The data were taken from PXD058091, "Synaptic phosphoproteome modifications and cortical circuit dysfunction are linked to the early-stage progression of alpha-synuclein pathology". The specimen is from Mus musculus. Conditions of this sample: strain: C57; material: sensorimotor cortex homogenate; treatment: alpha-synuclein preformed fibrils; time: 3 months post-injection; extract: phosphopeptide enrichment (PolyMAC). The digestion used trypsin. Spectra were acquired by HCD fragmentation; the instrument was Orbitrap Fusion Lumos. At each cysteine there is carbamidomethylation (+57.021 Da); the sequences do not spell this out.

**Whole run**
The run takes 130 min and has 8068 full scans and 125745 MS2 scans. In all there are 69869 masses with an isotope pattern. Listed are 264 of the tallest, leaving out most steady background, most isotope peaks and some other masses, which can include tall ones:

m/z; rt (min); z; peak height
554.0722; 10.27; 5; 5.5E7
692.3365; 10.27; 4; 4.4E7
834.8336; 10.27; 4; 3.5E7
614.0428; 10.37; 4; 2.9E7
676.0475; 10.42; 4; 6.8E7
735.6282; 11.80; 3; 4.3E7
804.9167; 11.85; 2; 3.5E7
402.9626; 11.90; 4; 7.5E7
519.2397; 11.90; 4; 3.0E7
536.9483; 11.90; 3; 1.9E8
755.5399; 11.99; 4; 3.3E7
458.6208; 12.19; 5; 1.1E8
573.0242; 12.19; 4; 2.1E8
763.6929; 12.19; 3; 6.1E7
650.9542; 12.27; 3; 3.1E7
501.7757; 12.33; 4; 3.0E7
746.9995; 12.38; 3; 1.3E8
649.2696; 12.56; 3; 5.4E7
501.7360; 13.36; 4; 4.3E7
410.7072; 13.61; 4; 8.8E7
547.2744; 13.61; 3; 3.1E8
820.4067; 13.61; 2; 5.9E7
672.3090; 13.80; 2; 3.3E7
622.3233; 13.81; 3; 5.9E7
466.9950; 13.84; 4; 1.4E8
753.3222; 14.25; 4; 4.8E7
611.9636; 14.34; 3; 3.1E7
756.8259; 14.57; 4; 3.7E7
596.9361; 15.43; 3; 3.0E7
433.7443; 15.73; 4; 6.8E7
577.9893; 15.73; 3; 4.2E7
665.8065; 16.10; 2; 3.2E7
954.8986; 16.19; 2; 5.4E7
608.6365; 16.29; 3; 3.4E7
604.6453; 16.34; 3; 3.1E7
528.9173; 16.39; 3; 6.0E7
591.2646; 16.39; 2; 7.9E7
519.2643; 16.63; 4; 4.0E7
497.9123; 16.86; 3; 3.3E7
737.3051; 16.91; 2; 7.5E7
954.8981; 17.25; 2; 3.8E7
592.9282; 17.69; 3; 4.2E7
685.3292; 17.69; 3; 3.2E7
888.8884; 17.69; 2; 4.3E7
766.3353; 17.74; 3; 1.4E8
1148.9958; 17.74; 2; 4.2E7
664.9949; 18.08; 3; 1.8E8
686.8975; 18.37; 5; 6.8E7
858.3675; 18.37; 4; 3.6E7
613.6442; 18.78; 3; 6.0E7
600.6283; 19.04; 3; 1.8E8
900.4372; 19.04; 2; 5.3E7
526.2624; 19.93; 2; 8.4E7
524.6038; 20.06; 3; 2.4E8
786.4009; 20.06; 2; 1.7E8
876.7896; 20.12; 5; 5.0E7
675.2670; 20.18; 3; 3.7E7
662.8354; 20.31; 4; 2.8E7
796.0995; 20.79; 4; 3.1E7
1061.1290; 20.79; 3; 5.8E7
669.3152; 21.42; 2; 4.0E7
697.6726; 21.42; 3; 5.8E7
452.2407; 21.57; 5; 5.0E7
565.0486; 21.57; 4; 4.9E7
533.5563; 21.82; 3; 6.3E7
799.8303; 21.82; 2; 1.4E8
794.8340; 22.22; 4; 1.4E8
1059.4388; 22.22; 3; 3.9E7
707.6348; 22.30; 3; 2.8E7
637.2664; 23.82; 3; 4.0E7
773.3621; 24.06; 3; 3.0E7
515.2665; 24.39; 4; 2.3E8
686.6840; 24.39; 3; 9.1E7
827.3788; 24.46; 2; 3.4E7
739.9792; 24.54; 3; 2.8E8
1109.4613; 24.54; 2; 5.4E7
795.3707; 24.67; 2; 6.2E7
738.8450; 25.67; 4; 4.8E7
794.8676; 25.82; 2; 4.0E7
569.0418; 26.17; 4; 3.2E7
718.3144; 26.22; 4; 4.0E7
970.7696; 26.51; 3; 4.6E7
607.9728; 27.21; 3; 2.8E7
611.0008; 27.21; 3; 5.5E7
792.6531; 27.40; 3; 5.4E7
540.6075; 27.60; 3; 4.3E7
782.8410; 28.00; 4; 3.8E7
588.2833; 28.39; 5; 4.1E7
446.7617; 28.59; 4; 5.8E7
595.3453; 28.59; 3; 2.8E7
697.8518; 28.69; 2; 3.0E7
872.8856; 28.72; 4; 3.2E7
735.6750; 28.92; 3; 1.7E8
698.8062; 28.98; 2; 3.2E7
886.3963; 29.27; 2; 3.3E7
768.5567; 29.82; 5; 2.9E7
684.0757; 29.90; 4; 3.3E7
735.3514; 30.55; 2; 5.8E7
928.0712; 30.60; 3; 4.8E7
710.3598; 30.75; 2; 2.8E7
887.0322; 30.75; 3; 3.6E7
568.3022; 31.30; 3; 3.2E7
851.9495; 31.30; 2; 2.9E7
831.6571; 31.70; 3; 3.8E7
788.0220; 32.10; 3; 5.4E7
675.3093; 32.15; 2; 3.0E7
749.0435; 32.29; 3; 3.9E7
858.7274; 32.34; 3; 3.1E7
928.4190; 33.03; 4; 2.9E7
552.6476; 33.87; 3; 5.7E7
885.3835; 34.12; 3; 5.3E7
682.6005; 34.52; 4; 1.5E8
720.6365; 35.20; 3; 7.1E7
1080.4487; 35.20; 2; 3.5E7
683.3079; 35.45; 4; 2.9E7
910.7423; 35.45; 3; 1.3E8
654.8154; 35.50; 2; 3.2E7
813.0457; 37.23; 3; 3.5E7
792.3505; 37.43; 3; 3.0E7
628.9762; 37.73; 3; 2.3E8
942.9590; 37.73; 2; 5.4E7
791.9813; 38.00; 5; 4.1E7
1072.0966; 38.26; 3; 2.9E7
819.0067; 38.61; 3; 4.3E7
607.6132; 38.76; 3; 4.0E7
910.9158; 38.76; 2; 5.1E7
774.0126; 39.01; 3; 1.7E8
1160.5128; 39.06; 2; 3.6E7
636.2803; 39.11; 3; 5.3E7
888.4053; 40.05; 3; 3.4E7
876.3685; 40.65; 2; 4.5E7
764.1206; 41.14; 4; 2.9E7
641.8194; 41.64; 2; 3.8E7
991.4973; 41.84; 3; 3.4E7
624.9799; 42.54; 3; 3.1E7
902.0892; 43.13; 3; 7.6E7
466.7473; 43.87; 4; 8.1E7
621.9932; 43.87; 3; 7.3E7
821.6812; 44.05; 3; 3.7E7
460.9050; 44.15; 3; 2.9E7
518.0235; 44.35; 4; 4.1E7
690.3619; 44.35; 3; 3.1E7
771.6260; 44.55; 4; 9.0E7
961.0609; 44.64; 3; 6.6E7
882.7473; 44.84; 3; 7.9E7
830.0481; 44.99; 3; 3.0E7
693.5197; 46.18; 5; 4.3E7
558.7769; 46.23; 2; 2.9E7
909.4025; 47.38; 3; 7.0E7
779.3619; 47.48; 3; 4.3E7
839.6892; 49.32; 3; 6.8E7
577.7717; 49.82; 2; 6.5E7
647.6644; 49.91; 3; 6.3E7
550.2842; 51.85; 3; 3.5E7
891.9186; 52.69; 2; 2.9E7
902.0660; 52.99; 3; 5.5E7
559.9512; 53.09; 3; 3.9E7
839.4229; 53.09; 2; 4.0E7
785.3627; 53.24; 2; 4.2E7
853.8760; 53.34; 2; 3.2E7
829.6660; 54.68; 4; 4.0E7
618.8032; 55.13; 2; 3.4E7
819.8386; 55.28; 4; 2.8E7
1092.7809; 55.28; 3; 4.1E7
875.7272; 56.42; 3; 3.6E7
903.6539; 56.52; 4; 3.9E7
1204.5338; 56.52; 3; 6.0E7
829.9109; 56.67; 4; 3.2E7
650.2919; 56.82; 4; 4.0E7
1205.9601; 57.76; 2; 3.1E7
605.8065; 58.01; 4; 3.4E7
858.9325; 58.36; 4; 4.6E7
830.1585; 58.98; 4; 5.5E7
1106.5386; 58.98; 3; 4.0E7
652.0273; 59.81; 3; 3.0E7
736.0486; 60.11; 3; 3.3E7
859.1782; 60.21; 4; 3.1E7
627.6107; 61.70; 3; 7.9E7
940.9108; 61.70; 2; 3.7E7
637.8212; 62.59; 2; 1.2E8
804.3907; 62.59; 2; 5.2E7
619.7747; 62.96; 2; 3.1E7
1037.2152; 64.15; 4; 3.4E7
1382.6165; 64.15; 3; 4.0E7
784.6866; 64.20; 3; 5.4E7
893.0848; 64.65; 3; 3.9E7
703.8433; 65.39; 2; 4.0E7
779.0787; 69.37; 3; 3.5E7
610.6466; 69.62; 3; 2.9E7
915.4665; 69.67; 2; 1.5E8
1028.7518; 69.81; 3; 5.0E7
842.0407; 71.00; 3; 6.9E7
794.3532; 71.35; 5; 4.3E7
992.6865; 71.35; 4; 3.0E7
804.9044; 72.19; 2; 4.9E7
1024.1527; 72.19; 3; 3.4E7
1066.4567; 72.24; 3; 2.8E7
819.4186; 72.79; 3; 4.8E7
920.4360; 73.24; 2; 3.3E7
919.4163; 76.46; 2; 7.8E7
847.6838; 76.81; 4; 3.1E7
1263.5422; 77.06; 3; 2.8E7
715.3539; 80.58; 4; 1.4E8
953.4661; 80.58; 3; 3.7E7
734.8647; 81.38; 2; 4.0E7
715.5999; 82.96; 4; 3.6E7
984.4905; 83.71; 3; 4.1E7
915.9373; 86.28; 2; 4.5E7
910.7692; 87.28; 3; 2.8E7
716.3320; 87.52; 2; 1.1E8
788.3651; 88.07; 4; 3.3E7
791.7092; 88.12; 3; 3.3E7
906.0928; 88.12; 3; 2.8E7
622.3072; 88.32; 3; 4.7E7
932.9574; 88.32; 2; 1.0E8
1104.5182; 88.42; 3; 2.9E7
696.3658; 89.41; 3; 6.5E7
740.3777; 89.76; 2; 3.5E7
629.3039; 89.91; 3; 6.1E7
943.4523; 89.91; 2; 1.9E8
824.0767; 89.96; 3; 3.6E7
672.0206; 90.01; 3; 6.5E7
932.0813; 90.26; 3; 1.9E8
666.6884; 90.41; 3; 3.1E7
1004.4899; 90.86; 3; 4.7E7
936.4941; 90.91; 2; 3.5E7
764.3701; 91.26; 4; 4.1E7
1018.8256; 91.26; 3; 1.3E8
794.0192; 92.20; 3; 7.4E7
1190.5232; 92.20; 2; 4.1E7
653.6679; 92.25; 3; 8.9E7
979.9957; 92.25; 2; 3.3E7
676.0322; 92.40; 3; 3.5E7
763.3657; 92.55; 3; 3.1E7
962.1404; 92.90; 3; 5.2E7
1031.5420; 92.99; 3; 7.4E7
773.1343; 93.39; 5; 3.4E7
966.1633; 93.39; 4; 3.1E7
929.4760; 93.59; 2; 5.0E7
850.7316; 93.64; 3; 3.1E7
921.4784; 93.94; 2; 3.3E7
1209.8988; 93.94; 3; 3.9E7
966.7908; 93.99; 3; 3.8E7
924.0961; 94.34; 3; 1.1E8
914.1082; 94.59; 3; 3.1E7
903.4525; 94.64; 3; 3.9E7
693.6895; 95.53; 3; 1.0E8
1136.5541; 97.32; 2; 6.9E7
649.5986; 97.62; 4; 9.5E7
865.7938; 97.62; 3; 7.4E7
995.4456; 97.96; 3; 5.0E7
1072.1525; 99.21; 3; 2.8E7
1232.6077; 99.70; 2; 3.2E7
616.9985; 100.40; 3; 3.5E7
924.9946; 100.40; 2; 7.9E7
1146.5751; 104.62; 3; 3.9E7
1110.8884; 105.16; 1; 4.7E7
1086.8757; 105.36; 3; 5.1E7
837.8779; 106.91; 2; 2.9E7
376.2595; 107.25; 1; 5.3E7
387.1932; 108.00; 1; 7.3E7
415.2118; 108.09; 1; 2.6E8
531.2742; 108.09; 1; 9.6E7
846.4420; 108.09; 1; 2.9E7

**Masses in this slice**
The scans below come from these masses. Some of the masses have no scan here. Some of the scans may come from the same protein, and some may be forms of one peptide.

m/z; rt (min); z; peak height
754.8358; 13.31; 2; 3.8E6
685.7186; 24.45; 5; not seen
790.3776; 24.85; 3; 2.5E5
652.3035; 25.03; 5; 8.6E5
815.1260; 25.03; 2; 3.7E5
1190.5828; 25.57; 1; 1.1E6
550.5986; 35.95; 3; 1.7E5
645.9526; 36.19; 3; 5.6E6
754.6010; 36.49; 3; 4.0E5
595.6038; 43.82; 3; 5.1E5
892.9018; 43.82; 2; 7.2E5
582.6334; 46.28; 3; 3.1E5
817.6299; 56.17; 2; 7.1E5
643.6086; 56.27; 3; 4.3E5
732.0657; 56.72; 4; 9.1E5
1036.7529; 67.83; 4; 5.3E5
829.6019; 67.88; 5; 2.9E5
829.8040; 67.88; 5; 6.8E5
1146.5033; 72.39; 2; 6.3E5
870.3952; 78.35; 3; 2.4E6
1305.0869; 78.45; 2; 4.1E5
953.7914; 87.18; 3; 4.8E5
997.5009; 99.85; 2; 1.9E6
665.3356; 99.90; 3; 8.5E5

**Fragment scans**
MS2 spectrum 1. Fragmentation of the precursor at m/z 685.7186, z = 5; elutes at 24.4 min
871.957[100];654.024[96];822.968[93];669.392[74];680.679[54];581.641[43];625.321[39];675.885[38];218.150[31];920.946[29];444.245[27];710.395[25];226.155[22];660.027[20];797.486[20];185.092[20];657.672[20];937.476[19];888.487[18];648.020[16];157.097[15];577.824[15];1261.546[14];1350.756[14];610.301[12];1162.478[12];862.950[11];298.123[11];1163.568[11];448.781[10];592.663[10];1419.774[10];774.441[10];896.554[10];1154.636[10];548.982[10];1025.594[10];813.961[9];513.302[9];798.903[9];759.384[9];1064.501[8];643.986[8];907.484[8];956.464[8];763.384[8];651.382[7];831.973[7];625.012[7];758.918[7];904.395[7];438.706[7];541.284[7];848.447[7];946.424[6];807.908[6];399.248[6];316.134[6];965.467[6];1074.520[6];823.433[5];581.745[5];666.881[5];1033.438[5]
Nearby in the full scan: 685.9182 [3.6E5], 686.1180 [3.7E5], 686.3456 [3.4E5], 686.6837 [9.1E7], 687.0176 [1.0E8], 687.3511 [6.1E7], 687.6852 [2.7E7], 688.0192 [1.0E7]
Peak assignments: 444.25 y(4)+, 946.42 b(11)+, 1033.44 b(12)+, 1261.55 b(14)+
Peptide matches:
  NGNGTTSGIGSSVEKYIIDEDHMSFINNPNLT	60%

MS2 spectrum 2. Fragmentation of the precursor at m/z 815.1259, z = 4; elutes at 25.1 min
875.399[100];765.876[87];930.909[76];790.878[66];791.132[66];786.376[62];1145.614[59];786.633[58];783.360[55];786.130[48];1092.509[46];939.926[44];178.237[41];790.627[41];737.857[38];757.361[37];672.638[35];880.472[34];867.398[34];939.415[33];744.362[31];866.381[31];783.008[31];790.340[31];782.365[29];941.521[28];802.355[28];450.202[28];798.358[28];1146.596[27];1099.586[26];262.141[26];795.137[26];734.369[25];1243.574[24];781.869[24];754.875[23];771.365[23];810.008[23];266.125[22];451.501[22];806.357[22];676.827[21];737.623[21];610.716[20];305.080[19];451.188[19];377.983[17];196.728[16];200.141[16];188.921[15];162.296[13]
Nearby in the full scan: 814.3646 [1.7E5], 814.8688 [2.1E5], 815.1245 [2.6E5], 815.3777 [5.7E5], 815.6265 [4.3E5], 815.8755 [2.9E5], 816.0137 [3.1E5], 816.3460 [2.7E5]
Peak assignments: 262.14 y(2)+, 450.20 y(4)+, 734.37 b(16)-H3PO4++, 783.36 b(16)++, 790.34 y(15)++, 790.63 precursor-H3PO4++++, 790.88 precursor-H3PO4++++ isotope, 791.13 precursor-H3PO4++++ 2nd isotope, 866.38 y(17)-H2O++, 875.40 y(17)++, 880.47 b(10)-H3PO4+, 930.91 y(18)-NH3++, 939.42 y(18)++, 1145.61 b(13)-H3PO4+, 1243.57 b(13)+
Peptide matches:
  GSS(ph)PIRGVSGPPAHQGLGGPGHRPSSHCGMDK	50%
  GSSPIRGVS(ph)GPPAHQGLGGPGHRPSSHCGMDK	25%
  GS(ph)SPIRGVSGPPAHQGLGGPGHRPSSHCGMDK	10%

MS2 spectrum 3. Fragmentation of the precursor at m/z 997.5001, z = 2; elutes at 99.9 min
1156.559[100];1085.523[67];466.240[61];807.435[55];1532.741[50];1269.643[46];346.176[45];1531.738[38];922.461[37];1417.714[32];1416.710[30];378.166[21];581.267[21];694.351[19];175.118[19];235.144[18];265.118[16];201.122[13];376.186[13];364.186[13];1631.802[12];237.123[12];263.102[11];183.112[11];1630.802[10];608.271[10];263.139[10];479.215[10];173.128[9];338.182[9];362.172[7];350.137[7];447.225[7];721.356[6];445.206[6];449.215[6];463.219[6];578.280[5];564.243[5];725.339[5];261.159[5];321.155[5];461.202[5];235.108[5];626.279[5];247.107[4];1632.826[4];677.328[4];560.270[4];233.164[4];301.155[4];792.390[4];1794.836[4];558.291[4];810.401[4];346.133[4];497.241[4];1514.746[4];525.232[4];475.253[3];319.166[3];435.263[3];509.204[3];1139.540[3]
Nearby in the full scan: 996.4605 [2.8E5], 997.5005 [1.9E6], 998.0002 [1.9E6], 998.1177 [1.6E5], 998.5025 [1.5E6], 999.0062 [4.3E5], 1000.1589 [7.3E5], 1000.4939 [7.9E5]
Peak assignments: 173.13 a(2)+, 175.12 y(1)+, 183.11 b(2)-H2O+, 201.12 b(2)+, 233.16 int(FL-CO), 235.11 int(AY), 235.14 int(YV-CO), 237.12 int(TY-CO), 247.11 int(TY-H2O), 261.16 int(FL), 263.10 int(DF), 263.14 int(YV), 265.12 int(TY), 321.16 y(2)-NH3+, 338.18 y(2)+, 346.18 b(3)-H2O+, 350.14 int(AYD), 362.17 int(VDF), 364.19 b(3)+, 376.19 int(DFL), 378.17 int(YVD), 447.23 int(DFLA), 449.22 y(3)-NH3+, 463.22 int(LAYD), 466.24 y(3)+, 475.25 int(VDFL), 479.22 int(TYVD), 525.23 int(YVDF), 560.27 b(5)-H2O+, 564.24 y(4)-NH3+, 578.28 b(5)+, 581.27 y(4)+, 677.33 y(5)-NH3+, 694.35 y(5)+, 807.44 y(6)+, 922.46 y(7)+, 1085.52 y(8)+, 1139.54 y(9)-NH3+, 1156.56 y(9)+, 1269.64 y(10)+, 1416.71 y(11)+, 1417.71 y(11)+ isotope, 1531.74 y(12)+, 1532.74 y(12)+ isotope, 1630.80 y(13)+, 1631.80 y(13)+ isotope
Peptide matches:
  VTYVDFLAYDILDQYR	99%

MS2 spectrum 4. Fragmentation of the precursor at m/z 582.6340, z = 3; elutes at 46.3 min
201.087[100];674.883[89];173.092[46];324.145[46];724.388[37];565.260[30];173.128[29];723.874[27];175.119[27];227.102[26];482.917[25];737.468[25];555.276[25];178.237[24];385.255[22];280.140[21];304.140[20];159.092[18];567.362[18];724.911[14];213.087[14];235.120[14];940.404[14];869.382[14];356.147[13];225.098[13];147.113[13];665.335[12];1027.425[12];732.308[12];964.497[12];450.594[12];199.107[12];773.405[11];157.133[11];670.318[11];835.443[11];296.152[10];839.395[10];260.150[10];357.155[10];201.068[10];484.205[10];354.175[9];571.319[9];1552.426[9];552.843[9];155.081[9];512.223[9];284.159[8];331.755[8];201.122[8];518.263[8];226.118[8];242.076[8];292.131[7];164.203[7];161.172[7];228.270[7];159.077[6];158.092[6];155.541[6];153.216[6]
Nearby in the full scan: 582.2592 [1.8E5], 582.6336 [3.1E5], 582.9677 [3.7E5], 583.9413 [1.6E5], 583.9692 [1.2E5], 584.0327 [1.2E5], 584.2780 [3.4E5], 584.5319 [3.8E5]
Peak assignments: 158.09 y(1)-NH3+, 173.09 a(2)+, 175.12 y(1)+, 201.09 b(2)+, 356.15 int(PEE), 385.26 y(3)+, 482.92 y(12)+++, 484.21 int(PEEQ), 567.36 y(5)-H3PO4+, 665.34 y(5)+, 674.88 y(12)-H3PO4++, 723.87 y(12)++, 737.47 y(7)-H3PO4+, 773.41 y(13)++, 835.44 y(7)+
Peptide matches:
  AEVPEEQKAVLS(ph)PIR	90%

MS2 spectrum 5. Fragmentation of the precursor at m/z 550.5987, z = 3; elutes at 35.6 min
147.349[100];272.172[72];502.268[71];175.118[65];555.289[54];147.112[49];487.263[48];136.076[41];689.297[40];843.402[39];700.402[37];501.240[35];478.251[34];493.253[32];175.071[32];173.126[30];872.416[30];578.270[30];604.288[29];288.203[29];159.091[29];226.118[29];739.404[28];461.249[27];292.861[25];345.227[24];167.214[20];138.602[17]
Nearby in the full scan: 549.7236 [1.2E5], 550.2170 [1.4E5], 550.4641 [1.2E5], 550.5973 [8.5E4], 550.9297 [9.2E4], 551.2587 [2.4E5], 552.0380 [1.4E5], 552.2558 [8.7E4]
Peak assignments: no ion series assigned
Peptide matches: none found

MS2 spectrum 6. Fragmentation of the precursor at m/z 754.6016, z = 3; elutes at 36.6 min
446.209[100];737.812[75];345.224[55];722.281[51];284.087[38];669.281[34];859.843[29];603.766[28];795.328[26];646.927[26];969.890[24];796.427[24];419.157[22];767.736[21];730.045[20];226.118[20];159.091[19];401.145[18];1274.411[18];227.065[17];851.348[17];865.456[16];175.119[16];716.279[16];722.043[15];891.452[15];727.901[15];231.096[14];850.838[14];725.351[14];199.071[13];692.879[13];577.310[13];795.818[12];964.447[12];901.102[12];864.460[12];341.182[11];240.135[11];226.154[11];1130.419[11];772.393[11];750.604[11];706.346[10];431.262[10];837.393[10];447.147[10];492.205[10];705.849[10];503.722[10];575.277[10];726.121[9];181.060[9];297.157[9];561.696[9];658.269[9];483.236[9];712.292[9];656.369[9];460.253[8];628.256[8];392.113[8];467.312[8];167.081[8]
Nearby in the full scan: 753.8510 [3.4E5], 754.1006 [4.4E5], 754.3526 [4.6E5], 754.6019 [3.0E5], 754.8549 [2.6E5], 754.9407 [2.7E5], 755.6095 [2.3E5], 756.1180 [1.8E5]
Peak assignments: no ion series assigned
Peptide matches: unassigned

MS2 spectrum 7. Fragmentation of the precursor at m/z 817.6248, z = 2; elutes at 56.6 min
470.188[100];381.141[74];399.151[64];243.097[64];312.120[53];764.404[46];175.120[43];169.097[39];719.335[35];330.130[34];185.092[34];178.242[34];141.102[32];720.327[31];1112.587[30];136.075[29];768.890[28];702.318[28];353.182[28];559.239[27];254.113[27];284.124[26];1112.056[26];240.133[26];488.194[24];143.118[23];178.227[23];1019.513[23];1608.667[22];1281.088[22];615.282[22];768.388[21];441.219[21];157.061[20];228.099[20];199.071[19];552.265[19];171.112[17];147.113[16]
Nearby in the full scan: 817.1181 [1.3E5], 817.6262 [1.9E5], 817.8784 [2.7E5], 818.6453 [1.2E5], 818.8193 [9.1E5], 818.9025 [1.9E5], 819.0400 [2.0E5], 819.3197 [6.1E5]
Peak assignments: no ion series assigned
Peptide matches: none found

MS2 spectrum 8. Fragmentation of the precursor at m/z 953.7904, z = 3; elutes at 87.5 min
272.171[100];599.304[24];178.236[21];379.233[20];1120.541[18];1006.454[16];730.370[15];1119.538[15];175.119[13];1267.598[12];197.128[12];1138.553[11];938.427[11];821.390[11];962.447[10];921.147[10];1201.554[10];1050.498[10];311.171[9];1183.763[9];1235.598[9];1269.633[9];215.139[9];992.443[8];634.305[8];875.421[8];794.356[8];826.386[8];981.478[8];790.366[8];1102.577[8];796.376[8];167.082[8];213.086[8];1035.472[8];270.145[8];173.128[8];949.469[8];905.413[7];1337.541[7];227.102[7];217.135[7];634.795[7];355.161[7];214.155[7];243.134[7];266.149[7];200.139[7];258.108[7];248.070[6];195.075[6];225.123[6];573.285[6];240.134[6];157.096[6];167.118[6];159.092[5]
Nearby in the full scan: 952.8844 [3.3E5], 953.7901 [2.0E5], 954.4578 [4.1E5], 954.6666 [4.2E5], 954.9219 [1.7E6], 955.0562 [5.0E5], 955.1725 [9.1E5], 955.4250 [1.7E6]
Peak assignments: 175.12 y(1)+, 195.08 b(2)-NH3+, 272.17 y(2)+, 311.17 b(3)+, 634.31 b(11)++, 790.37 y(7)+, 905.41 y(8)+, 1006.45 y(9)+, 1119.54 y(10)+, 1120.54 b(10)-H2O+, 1138.55 b(10)+, 1267.60 b(11)+
Peptide matches:
  NPVVHEFESVELSCIITDSQTSDPR	90%

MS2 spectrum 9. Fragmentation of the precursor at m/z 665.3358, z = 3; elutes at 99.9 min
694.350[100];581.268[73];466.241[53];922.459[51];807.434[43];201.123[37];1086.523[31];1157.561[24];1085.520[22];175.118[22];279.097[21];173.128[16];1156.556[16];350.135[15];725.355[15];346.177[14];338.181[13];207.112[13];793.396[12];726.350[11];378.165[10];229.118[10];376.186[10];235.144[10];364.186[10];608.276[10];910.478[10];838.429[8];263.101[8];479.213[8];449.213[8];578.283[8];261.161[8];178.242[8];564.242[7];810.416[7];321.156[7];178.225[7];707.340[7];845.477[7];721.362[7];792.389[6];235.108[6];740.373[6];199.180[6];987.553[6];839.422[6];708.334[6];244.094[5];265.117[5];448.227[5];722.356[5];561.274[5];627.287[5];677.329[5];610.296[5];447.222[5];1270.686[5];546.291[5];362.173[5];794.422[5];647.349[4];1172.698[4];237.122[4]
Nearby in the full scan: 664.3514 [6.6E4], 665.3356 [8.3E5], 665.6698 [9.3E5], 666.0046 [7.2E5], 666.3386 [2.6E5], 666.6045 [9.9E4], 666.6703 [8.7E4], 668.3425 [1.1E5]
The same neutral mass as scan 3, at another charge and at about the same time. Recurring here: that scan's y(2)+, y(3)+, y(4)+, y(5)+, y(6)+, y(7)+, y(8)+ and y(9)+.
Peak assignments: 173.13 a(2)+, 175.12 y(1)+, 201.12 b(2)+, 207.11 int(AY-CO), 229.12 int(DI), 235.11 int(AY), 237.12 int(TY-CO), 244.09 int(DQ), 261.16 int(FL), 263.10 int(DF), 265.12 int(TY), 279.10 int(YD), 321.16 y(2)-NH3+, 338.18 y(2)+, 346.18 b(3)-H2O+, 350.14 int(AYD), 362.17 int(VDF), 364.19 b(3)+, 376.19 int(DFL), 378.17 int(YVD), 447.22 int(DFLA), 448.23 y(3)-H2O+, 449.21 y(3)-NH3+, 466.24 y(3)+, 479.21 int(TYVD), 564.24 y(4)-NH3+, 578.28 b(5)+, 581.27 y(4)+, 677.33 y(5)-NH3+, 694.35 y(5)+, 707.34 b(6)-H2O+, 725.36 b(6)+, 807.43 y(6)+, 838.43 b(7)+, 922.46 y(7)+, 1085.52 y(8)+, 1156.56 y(9)+
Peptide matches:
  VTYVDFLAYDILDQYR	99%

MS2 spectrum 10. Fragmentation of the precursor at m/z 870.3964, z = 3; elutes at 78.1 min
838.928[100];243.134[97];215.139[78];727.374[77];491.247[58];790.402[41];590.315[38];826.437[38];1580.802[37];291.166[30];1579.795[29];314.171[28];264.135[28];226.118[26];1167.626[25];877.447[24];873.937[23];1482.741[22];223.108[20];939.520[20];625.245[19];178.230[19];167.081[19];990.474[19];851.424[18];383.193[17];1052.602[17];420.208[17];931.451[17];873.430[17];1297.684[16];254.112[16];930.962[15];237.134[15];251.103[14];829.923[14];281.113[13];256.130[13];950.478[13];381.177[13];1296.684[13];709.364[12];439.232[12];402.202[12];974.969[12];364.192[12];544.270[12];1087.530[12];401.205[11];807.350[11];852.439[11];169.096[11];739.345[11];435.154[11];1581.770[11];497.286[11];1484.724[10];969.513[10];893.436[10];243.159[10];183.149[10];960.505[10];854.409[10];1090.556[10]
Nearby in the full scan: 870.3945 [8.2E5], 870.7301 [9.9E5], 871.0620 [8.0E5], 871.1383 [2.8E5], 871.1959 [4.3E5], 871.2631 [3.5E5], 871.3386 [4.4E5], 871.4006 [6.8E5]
Peak assignments: 215.14 a(2)+, 223.11 int(SY-CO), 237.13 int(VH), 243.13 b(2)+, 251.10 int(SY), 291.17 y(3)+, 314.17 b(3)+, 364.19 y(7)++, 381.18 int(PPGE), 383.19 b(4)-H2O+, 401.21 b(4)+, 402.20 y(4)-H2O+, 420.21 y(4)+, 491.25 y(5)+, 590.32 y(6)+, 625.25 int(PPGEED), 709.36 y(7)-H2O+, 727.37 y(7)+, 790.40 y(15)++, 826.44 y(8)+, 829.92 y(16)-H2O++, 838.93 y(16)++, 873.43 y(17)-H3PO4++, 873.94 y(17)-H3PO4++ isotope, 930.96 y(18)-H3PO4++, 939.52 y(9)+, 1052.60 y(10)+, 1167.63 y(11)+, 1296.68 y(12)+, 1297.68 y(12)+ isotope, 1482.74 y(14)+, 1579.80 y(15)+, 1580.80 y(15)+ isotope
Peptide matches:
  LEASYSDS(ph)PPGEEDLLVHVAEGSK	95%

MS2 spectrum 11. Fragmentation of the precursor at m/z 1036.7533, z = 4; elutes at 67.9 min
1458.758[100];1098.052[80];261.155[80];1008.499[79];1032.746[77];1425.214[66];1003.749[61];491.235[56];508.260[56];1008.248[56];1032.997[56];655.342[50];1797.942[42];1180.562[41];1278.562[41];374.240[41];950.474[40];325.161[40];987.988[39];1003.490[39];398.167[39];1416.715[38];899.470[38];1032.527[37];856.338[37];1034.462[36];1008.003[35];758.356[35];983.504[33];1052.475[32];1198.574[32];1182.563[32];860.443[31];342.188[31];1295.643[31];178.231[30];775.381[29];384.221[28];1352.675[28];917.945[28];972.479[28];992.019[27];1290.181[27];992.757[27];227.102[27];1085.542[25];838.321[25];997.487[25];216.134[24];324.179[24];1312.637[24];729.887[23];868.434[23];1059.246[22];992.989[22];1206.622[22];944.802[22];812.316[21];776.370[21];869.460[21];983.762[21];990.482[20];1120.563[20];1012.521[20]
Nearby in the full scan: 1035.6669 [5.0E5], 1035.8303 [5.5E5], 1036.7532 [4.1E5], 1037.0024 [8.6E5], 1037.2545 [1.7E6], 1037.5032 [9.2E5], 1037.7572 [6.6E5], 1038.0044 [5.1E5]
Peak assignments: 261.16 y(2)+, 324.18 b(3)-H2O+, 325.16 b(3)-NH3+, 342.19 b(3)+, 374.24 y(3)+, 384.22 int(PASK), 398.17 int(PDGQ), 508.26 b(5)-H3PO4+, 729.89 y(12)++, 899.47 y(15)++, 950.47 y(26)+++, 983.50 y(17)-NH3++, 990.48 y(35)++++, 992.02 y(17)++, 1098.05 y(19)++, 1278.56 b(24)-NH3++, 1416.72 y(26)-NH3++, 1425.21 y(26)++, 1458.76 y(12)+, 1797.94 y(15)+
Peptide matches:
  QGRPS(ph)PTS(ph)PVKPSSPASKPDGQPELPLTDREMEILNK	70%
  QGRPS(ph)PT(ph)SPVKPSSPASKPDGQPELPLTDREMEILNK	5%
  QGRPS(ph)PTSPVKPSS(ph)PASKPDGQPELPLTDREMEILNK	5%

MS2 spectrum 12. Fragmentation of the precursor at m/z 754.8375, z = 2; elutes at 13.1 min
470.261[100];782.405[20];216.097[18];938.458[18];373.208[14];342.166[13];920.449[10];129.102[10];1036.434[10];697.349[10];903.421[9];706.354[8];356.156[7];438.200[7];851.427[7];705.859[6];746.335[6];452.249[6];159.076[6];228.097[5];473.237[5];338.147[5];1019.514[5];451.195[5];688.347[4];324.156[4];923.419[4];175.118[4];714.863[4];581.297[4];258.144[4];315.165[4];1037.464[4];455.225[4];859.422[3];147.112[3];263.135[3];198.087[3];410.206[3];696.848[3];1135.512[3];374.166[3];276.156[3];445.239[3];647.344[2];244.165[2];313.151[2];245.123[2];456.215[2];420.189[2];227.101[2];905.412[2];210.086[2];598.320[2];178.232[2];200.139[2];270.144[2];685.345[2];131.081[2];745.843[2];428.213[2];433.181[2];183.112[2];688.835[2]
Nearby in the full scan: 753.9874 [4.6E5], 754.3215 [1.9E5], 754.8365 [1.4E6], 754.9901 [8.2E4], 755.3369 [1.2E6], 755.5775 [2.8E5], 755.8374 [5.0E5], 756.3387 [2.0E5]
Peak assignments: 129.10 y(1)-H2O+, 131.08 a(2)+, 147.11 y(1)+, 159.08 b(2)+, 198.09 int(SQ-H2O), 216.10 int(SQ), 227.10 int(PE), 228.10 b(3)-H2O+, 258.14 y(2)-H2O+, 276.16 y(2)+, 313.15 int(PSQ), 315.17 int(SQV), 324.16 int(PPE), 356.16 b(4)-H2O+, 373.21 y(3)+, 374.17 b(4)+, 410.21 int(PSQP), 445.24 a(5)+, 452.25 y(4)-H2O+, 455.23 b(5)-H2O+, 456.22 b(5)-NH3+, 470.26 y(4)+, 473.24 b(5)+, 581.30 y(5)-NH3+, 598.32 y(5)+, 685.35 y(6)+, 782.41 y(7)+, 851.43 y(8)-H3PO4+, 938.46 y(9)-H3PO4+, 1036.43 y(9)+, 1135.51 y(10)+
Peptide matches:
  GTSQVSS(ph)PSQPPEK	90%
  GTSQVS(ph)SPSQPPEK	5%

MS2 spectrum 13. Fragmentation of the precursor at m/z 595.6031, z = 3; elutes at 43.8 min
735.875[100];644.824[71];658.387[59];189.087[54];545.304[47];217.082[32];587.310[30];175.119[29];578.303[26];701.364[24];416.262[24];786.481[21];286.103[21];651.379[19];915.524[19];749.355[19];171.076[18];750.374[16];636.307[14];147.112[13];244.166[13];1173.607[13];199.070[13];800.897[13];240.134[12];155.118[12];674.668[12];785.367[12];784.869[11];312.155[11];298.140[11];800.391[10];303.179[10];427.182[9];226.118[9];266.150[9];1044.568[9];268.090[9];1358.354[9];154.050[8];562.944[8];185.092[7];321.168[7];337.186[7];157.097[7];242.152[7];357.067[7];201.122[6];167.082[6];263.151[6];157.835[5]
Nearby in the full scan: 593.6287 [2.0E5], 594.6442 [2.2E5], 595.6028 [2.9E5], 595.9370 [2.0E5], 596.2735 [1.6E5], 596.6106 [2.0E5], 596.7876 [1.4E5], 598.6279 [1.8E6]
Peak assignments: 175.12 y(1)+, 189.09 a(2)+, 199.07 b(2)-H2O+, 217.08 b(2)+, 242.15 int(LQ), 286.10 b(3)-H3PO4+, 303.18 y(2)+, 416.26 y(3)+, 545.30 y(4)+, 562.94 precursor-H3PO4+++, 578.30 y(9)-H2O++, 587.31 y(9)++, 636.31 y(10)-NH3++, 644.82 y(10)++, 658.39 y(5)+, 701.36 y(11)++, 735.88 y(12)-H3PO4++, 784.87 y(12)++, 785.37 y(12)++ isotope, 786.48 y(6)+, 800.39 y(13)-H3PO4++, 800.90 y(13)-H3PO4++ isotope, 915.52 y(7)+, 1044.57 y(8)+, 1173.61 y(9)+
Peptide matches:
  SES(ph)LDEEEKLELQR	99%

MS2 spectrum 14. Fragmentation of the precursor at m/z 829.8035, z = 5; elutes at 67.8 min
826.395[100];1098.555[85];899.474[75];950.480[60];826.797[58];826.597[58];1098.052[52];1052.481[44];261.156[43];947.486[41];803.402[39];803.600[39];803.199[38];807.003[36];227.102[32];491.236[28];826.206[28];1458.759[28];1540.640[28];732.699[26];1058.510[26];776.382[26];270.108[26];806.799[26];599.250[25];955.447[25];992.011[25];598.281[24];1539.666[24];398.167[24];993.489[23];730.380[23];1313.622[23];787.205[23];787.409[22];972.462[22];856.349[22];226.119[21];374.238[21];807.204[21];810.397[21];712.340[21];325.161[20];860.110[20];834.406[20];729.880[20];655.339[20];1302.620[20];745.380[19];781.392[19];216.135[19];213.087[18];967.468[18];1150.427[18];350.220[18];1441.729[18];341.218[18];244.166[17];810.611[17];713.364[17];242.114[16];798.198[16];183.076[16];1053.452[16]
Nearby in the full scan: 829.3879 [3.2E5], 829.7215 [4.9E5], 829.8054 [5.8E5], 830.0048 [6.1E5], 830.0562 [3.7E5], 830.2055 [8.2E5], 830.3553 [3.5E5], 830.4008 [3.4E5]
Peak assignments: 244.17 y(4)++, 261.16 y(2)+, 270.11 int(PDG), 325.16 b(3)-NH3+, 341.22 int(ILN), 374.24 y(3)+, 398.17 int(PDGQ), 729.88 y(12)++, 730.38 y(6)-NH3+, 860.11 y(23)+++, 899.47 y(15)++, 950.48 y(26)+++, 992.01 y(17)++, 1098.05 y(19)++, 1098.56 y(19)++ isotope, 1150.43 b(10)-NH3+, 1441.73 y(12)-NH3+, 1458.76 y(12)+
Peptide matches:
  QGRPS(ph)PTS(ph)PVKPSSPASKPDGQPELPLTDREMEILNK via the M+1 peak	45%
  QGRPSPTS(ph)PVKPSS(ph)PASKPDGQPELPLTDREMEILNK via the M+1 peak	10%
  QGRPSPT(ph)S(ph)PVKPSSPASKPDGQPELPLTDREMEILNK via the M+1 peak	10%
  QGRPS(ph)PTSPVKPSS(ph)PASKPDGQPELPLTDREMEILNK via the M+1 peak	10%

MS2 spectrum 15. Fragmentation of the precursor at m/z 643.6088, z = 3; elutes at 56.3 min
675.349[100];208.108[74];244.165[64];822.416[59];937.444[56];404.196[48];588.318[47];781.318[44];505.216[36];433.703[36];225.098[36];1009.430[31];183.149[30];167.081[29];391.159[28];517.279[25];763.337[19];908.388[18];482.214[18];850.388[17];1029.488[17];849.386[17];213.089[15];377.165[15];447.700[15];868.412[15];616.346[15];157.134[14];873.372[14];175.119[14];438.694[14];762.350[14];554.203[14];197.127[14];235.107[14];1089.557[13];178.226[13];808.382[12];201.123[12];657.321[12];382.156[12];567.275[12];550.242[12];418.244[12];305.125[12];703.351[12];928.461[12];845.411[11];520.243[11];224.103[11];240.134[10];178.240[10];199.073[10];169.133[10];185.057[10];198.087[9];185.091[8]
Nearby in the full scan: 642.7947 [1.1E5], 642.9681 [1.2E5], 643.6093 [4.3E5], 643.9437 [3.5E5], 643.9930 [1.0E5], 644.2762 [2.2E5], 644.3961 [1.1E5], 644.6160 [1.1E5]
Peak assignments: 225.10 b(2)+, 235.11 int(FS), 244.17 y(2)+, 391.16 b(7)-H3PO4++, 404.20 y(3)+, 447.70 b(8)-H3PO4++, 505.22 b(9)-H3PO4++, 517.28 y(4)+, 554.20 b(9)++, 588.32 y(5)+, 675.35 y(6)+, 781.32 b(7)-H3PO4+, 822.42 y(7)+, 937.44 y(8)+, 1009.43 b(9)-H3PO4+
Peptide matches:
  SHKDDS(ph)ELDFSALCPK	90%
  S(ph)HKDDSELDFSALCPK	10%

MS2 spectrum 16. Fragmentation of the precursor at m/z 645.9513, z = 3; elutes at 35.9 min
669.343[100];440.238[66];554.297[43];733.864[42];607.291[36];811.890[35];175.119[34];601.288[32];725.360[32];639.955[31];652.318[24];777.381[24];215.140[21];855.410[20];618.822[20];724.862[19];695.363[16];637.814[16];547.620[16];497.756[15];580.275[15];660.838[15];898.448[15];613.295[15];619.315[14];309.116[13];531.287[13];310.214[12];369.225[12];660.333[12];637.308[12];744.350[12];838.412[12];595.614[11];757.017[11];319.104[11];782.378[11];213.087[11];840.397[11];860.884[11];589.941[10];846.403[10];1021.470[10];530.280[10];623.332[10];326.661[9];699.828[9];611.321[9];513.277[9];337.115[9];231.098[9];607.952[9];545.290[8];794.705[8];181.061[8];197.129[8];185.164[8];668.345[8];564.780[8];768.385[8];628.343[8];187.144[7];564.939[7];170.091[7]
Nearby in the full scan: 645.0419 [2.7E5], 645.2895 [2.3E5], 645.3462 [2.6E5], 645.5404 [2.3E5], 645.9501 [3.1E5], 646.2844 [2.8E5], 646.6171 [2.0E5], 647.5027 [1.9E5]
Peak assignments: 175.12 y(1)+, 213.09 int(PD), 231.10 int(ET), 326.66 y(5)++, 440.24 y(3)+, 497.76 y(7)++, 545.29 y(8)-H2O++, 554.30 y(8)++, 613.30 precursor-H3PO4+++, 618.82 y(9)++, 639.96 precursor-H2O+++, 652.32 y(5)+, 660.33 y(10)-H2O++, 660.84 y(10)-NH3++, 669.34 y(10)++, 699.83 b(12)-H3PO4++, 724.86 y(11)-H2O++, 725.36 y(11)-NH3++, 733.86 y(11)++, 768.39 y(12)-H2O++, 777.38 y(12)++, 811.89 y(13)-H3PO4++, 838.41 y(6)+, 855.41 y(14)-H3PO4++, 860.88 y(13)++
Peptide matches:
  QSS(ph)SETELRWPDHQR	75%
  QSSS(ph)ETELRWPDHQR	20%

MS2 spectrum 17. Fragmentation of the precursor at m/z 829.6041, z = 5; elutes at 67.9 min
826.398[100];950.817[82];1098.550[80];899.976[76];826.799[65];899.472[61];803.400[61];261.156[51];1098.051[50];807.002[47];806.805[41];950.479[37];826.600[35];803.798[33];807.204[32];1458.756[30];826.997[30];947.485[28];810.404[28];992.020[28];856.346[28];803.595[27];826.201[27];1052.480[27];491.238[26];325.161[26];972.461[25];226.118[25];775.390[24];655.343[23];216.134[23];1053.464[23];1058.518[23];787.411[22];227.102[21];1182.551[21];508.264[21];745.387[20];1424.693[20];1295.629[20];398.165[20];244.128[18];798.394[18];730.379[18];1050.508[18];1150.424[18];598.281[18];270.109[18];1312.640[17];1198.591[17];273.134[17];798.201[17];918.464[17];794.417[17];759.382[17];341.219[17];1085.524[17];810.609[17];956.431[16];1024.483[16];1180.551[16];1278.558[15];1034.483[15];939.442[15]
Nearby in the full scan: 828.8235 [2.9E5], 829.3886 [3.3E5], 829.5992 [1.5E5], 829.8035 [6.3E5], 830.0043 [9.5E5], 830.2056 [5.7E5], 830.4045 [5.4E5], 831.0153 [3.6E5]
Peak assignments: 244.13 y(2)-NH3+, 261.16 y(2)+, 270.11 int(PDG), 325.16 b(3)-NH3+, 341.22 int(ILN), 398.17 int(PDGQ), 508.26 b(5)-H3PO4+, 730.38 y(6)-NH3+, 826.20 precursor-NH3^5, 826.40 precursor-NH3^5 isotope, 826.60 precursor-NH3^5 2nd isotope, 826.80 precursor-NH3^5 3rd isotope, 899.47 y(15)++, 899.98 y(15)++ isotope, 950.48 y(26)+++, 950.82 y(26)+++ isotope, 992.02 y(17)++, 1098.05 y(19)++, 1098.55 y(19)++ isotope, 1150.42 b(10)-NH3+, 1278.56 b(24)-NH3++, 1458.76 y(12)+
Peptide matches:
  QGRPS(ph)PTS(ph)PVKPSSPASKPDGQPELPLTDREMEILNK	35%
  QGRPS(ph)PTSPVKPSS(ph)PASKPDGQPELPLTDREMEILNK	10%

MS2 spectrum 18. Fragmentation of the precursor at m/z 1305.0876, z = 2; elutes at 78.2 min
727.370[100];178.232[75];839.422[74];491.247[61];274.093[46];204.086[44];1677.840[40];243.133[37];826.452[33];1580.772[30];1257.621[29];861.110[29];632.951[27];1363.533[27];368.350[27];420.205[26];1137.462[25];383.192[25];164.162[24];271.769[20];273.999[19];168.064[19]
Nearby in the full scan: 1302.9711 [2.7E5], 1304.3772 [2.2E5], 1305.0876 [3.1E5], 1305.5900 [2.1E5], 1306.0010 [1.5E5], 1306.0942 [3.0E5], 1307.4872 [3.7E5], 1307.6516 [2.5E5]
Peak assignments: 243.13 b(2)+, 383.19 b(4)-H2O+, 420.21 y(4)+, 491.25 y(5)+, 727.37 y(7)+, 826.45 y(8)+
Peptide matches:
  LEASYSDS(ph)PPGEEDLLVHVAEGSK	25%
  LEAS(ph)YSDSPPGEEDLLVHVAEGSK	15%
  LEASYS(ph)DSPPGEEDLLVHVAEGSK	10%
  LEASY(ph)SDSPPGEEDLLVHVAEGSK	5%

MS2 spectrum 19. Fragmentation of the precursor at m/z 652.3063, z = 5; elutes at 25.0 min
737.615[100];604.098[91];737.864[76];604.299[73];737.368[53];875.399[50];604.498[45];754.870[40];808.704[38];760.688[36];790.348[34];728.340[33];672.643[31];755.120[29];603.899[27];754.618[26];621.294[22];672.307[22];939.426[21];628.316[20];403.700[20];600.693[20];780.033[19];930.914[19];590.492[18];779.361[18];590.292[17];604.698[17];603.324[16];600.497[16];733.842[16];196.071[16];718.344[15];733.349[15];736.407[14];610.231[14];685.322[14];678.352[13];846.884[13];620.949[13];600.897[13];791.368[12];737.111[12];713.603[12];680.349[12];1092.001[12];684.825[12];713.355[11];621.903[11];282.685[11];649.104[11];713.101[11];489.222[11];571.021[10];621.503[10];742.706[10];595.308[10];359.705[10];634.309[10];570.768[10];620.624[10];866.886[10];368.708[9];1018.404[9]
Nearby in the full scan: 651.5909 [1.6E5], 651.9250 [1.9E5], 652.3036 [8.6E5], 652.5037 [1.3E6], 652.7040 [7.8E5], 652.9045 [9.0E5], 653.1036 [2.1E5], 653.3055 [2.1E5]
Peak assignments: 368.71 b(8)-H3PO4++, 489.22 y(13)+++, 610.23 y(5)+, 672.31 y(19)+++, 672.64 y(19)+++ isotope, 728.34 y(21)+++, 736.41 b(8)-H3PO4+, 760.69 y(22)+++, 790.35 y(15)++, 808.70 y(24)+++, 846.88 y(16)++, 866.89 y(17)-NH3++, 875.40 y(17)++, 930.91 y(18)-NH3++, 939.43 y(18)++, 1018.40 y(9)+, 1092.00 y(21)++
Peptide matches:
  GSS(ph)PIRGVSGPPAHQGLGGPGHRPSSHCGMDK	70%
  GS(ph)SPIRGVSGPPAHQGLGGPGHRPSSHCGMDK	20%

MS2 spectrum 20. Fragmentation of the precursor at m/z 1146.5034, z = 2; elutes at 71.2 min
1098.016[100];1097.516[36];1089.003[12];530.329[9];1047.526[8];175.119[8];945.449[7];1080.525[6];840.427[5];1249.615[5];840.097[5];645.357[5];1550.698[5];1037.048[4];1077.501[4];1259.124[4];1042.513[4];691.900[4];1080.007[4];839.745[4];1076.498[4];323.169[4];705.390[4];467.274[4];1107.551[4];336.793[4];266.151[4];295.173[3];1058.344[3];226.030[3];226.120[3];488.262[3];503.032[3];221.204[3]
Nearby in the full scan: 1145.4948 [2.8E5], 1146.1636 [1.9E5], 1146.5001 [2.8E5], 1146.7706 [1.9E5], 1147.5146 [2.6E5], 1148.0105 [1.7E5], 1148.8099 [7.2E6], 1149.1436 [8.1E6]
Peak assignments: 175.12 y(1)+, 467.27 b(4)-H3PO4+, 530.33 y(4)+, 645.36 y(5)+, 945.45 b(8)-H3PO4+, 1047.53 y(9)+, 1097.52 precursor-H3PO4++
Peptide matches:
  RQLS(ph)FSEDSDLSSDDILER	55%
  RQLSFS(ph)EDSDLSSDDILER	25%
  RQLSFSEDS(ph)DLSSDDILER	5%

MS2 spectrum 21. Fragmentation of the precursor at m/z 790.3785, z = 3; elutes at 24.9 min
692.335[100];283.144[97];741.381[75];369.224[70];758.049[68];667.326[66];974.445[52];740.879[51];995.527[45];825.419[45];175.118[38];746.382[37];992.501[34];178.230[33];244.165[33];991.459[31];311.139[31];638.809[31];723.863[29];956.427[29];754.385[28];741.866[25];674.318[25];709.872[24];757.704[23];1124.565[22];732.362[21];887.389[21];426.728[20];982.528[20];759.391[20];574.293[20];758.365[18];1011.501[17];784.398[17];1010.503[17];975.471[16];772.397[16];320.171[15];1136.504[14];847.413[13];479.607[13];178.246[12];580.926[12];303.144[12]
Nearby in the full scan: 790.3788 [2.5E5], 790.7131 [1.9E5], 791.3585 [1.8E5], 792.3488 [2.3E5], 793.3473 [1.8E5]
Peak assignments: 175.12 y(1)+, 303.14 b(2)-NH3+, 320.17 b(2)+, 369.22 y(3)+, 426.73 b(7)++, 574.29 b(10)++, 638.81 b(11)++, 667.33 b(12)++, 723.86 b(13)++, 754.39 y(8)-H3PO4+, 757.70 precursor-H3PO4+++, 759.39 b(14)++, 825.42 y(9)-H3PO4+, 992.50 b(9)-H2O+, 995.53 y(11)-H3PO4+, 1010.50 b(9)+, 1011.50 b(9)+ isotope, 1124.57 y(12)-H3PO4+
Peptide matches:
  YRPLHNAASHEGLAATSGS(ph)PPR	50%
  YRPLHNAASHEGLAATS(ph)GSPPR	25%
  YRPLHNAASHEGLAAT(ph)SGSPPR	15%

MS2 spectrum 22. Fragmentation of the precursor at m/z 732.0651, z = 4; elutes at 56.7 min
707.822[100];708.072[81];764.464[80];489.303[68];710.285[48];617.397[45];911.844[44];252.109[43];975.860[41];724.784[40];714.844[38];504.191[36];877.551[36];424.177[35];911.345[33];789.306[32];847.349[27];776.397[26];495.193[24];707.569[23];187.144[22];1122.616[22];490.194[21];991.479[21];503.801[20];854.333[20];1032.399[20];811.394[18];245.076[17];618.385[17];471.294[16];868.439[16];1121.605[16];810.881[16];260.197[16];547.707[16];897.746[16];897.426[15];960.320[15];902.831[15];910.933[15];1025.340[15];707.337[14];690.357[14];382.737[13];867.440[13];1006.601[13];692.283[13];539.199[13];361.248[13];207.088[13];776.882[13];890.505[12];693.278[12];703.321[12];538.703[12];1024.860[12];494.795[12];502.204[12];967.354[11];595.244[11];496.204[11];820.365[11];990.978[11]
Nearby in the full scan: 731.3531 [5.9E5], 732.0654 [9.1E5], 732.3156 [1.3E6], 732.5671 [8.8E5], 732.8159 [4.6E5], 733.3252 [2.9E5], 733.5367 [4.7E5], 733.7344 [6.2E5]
Peak assignments: 245.08 int(DE), 252.11 b(2)+, 260.20 y(2)+, 361.25 y(3)+, 382.74 y(7)++, 424.18 b(7)++, 471.29 y(5)-H2O+, 489.30 y(5)+, 494.80 y(9)-H2O++, 495.19 b(4)+, 503.80 y(9)++, 504.19 b(8)++, 538.70 b(9)-H2O++, 539.20 b(9)-NH3++, 547.71 b(9)++, 595.24 b(10)-H2O++, 617.40 y(6)+, 690.36 y(12)++, 692.28 b(6)-H2O+, 707.57 precursor-H3PO4++++, 710.29 b(6)+, 724.78 b(13)-H3PO4++, 764.46 y(7)+, 789.31 b(14)-H3PO4++, 847.35 b(7)+, 867.44 y(16)-H3PO4++, 877.55 y(8)+, 911.35 b(16)-H3PO4++, 911.84 b(16)-H3PO4++ isotope, 960.32 b(16)++, 975.86 b(17)-H3PO4++, 1006.60 y(9)+, 1024.86 b(17)++, 1032.40 b(18)-H3PO4++
Peptide matches:
  HNQDSQHCSLS(ph)GDEEDELFKGATLK	75%
  HNQDSQHCS(ph)LSGDEEDELFKGATLK	25%

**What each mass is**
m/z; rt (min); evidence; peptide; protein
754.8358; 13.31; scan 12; GTSQVSS(ph)PSQPPEK (site uncertain); Mical3
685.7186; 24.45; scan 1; NGNGTTSGIGSSVEKYIIDEDHMSFINNPNLT (uncertain); Scn8a, if the peptide is right
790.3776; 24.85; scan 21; YRPLHNAASHEGLAATSGS(ph)PPR (site uncertain); Samd14
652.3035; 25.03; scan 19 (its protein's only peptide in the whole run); GSS(ph)PIRGVSGPPAHQGLGGPGHRPSSHCGMDK (site uncertain); Tsc22d4 (rests on one peptide)
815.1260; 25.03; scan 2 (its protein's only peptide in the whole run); GSS(ph)PIRGVSGPPAHQGLGGPGHRPSSHCGMDK (site uncertain); Tsc22d4 (rests on one peptide)
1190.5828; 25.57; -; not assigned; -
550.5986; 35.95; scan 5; not assigned; -
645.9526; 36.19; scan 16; QSS(ph)SETELRWPDHQR (site uncertain); Arpp21
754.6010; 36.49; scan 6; not assigned; -
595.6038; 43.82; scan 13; SES(ph)LDEEEKLELQR; Arpp21
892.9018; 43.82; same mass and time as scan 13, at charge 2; SES(ph)LDEEEKLELQR; Arpp21
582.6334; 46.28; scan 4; AEVPEEQKAVLS(ph)PIR; Mical3
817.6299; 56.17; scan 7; not assigned; -
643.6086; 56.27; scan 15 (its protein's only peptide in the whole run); SHKDDS(ph)ELDFSALCPK (site uncertain); Retreg1 (rests on one peptide)
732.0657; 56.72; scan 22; HNQDSQHCSLS(ph)GDEEDELFKGATLK (site uncertain); Fkbp15
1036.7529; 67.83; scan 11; QGRPS(ph)PTS(ph)PVKPSSPASKPDGQPELPLTDREMEILNK (uncertain); Rapgef1, if the peptide is right
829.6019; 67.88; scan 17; QGRPS(ph)PTS(ph)PVKPSSPASKPDGQPELPLTDREMEILNK (only a guess); Rapgef1, if the peptide is right
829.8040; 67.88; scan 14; QGRPS(ph)PTS(ph)PVKPSSPASKPDGQPELPLTDREMEILNK via the M+1 peak (only a guess); Rapgef1, if the peptide is right
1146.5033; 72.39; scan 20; RQLS(ph)FSEDSDLSSDDILER (site uncertain); Mical3
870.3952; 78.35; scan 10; LEASYSDS(ph)PPGEEDLLVHVAEGSK; Atg9a
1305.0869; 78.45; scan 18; LEASYSDS(ph)PPGEEDLLVHVAEGSK (only a guess); Atg9a, if the peptide is right
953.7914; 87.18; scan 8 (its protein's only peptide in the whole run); NPVVHEFESVELSCIITDSQTSDPR; Jam3 (rests on one peptide)
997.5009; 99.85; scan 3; VTYVDFLAYDILDQYR; Gstm1 (or a close relative)
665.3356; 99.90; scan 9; VTYVDFLAYDILDQYR; Gstm1 (or a close relative)

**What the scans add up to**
- Scans 4, 12 and 20: 3 peptides of [F-actin]-monooxygenase MICAL3 (Mical3, Q8CJ19). These scans cover residues 1148-1161, 1205-1219 and 1780-1798 of its 1993 residues.
- Scans 13 and 16: 2 peptides of cAMP-regulated phosphoprotein 21 (Arpp21, Q9DCB4). These scans cover residues 30-43 and 344-358 of its 807 residues.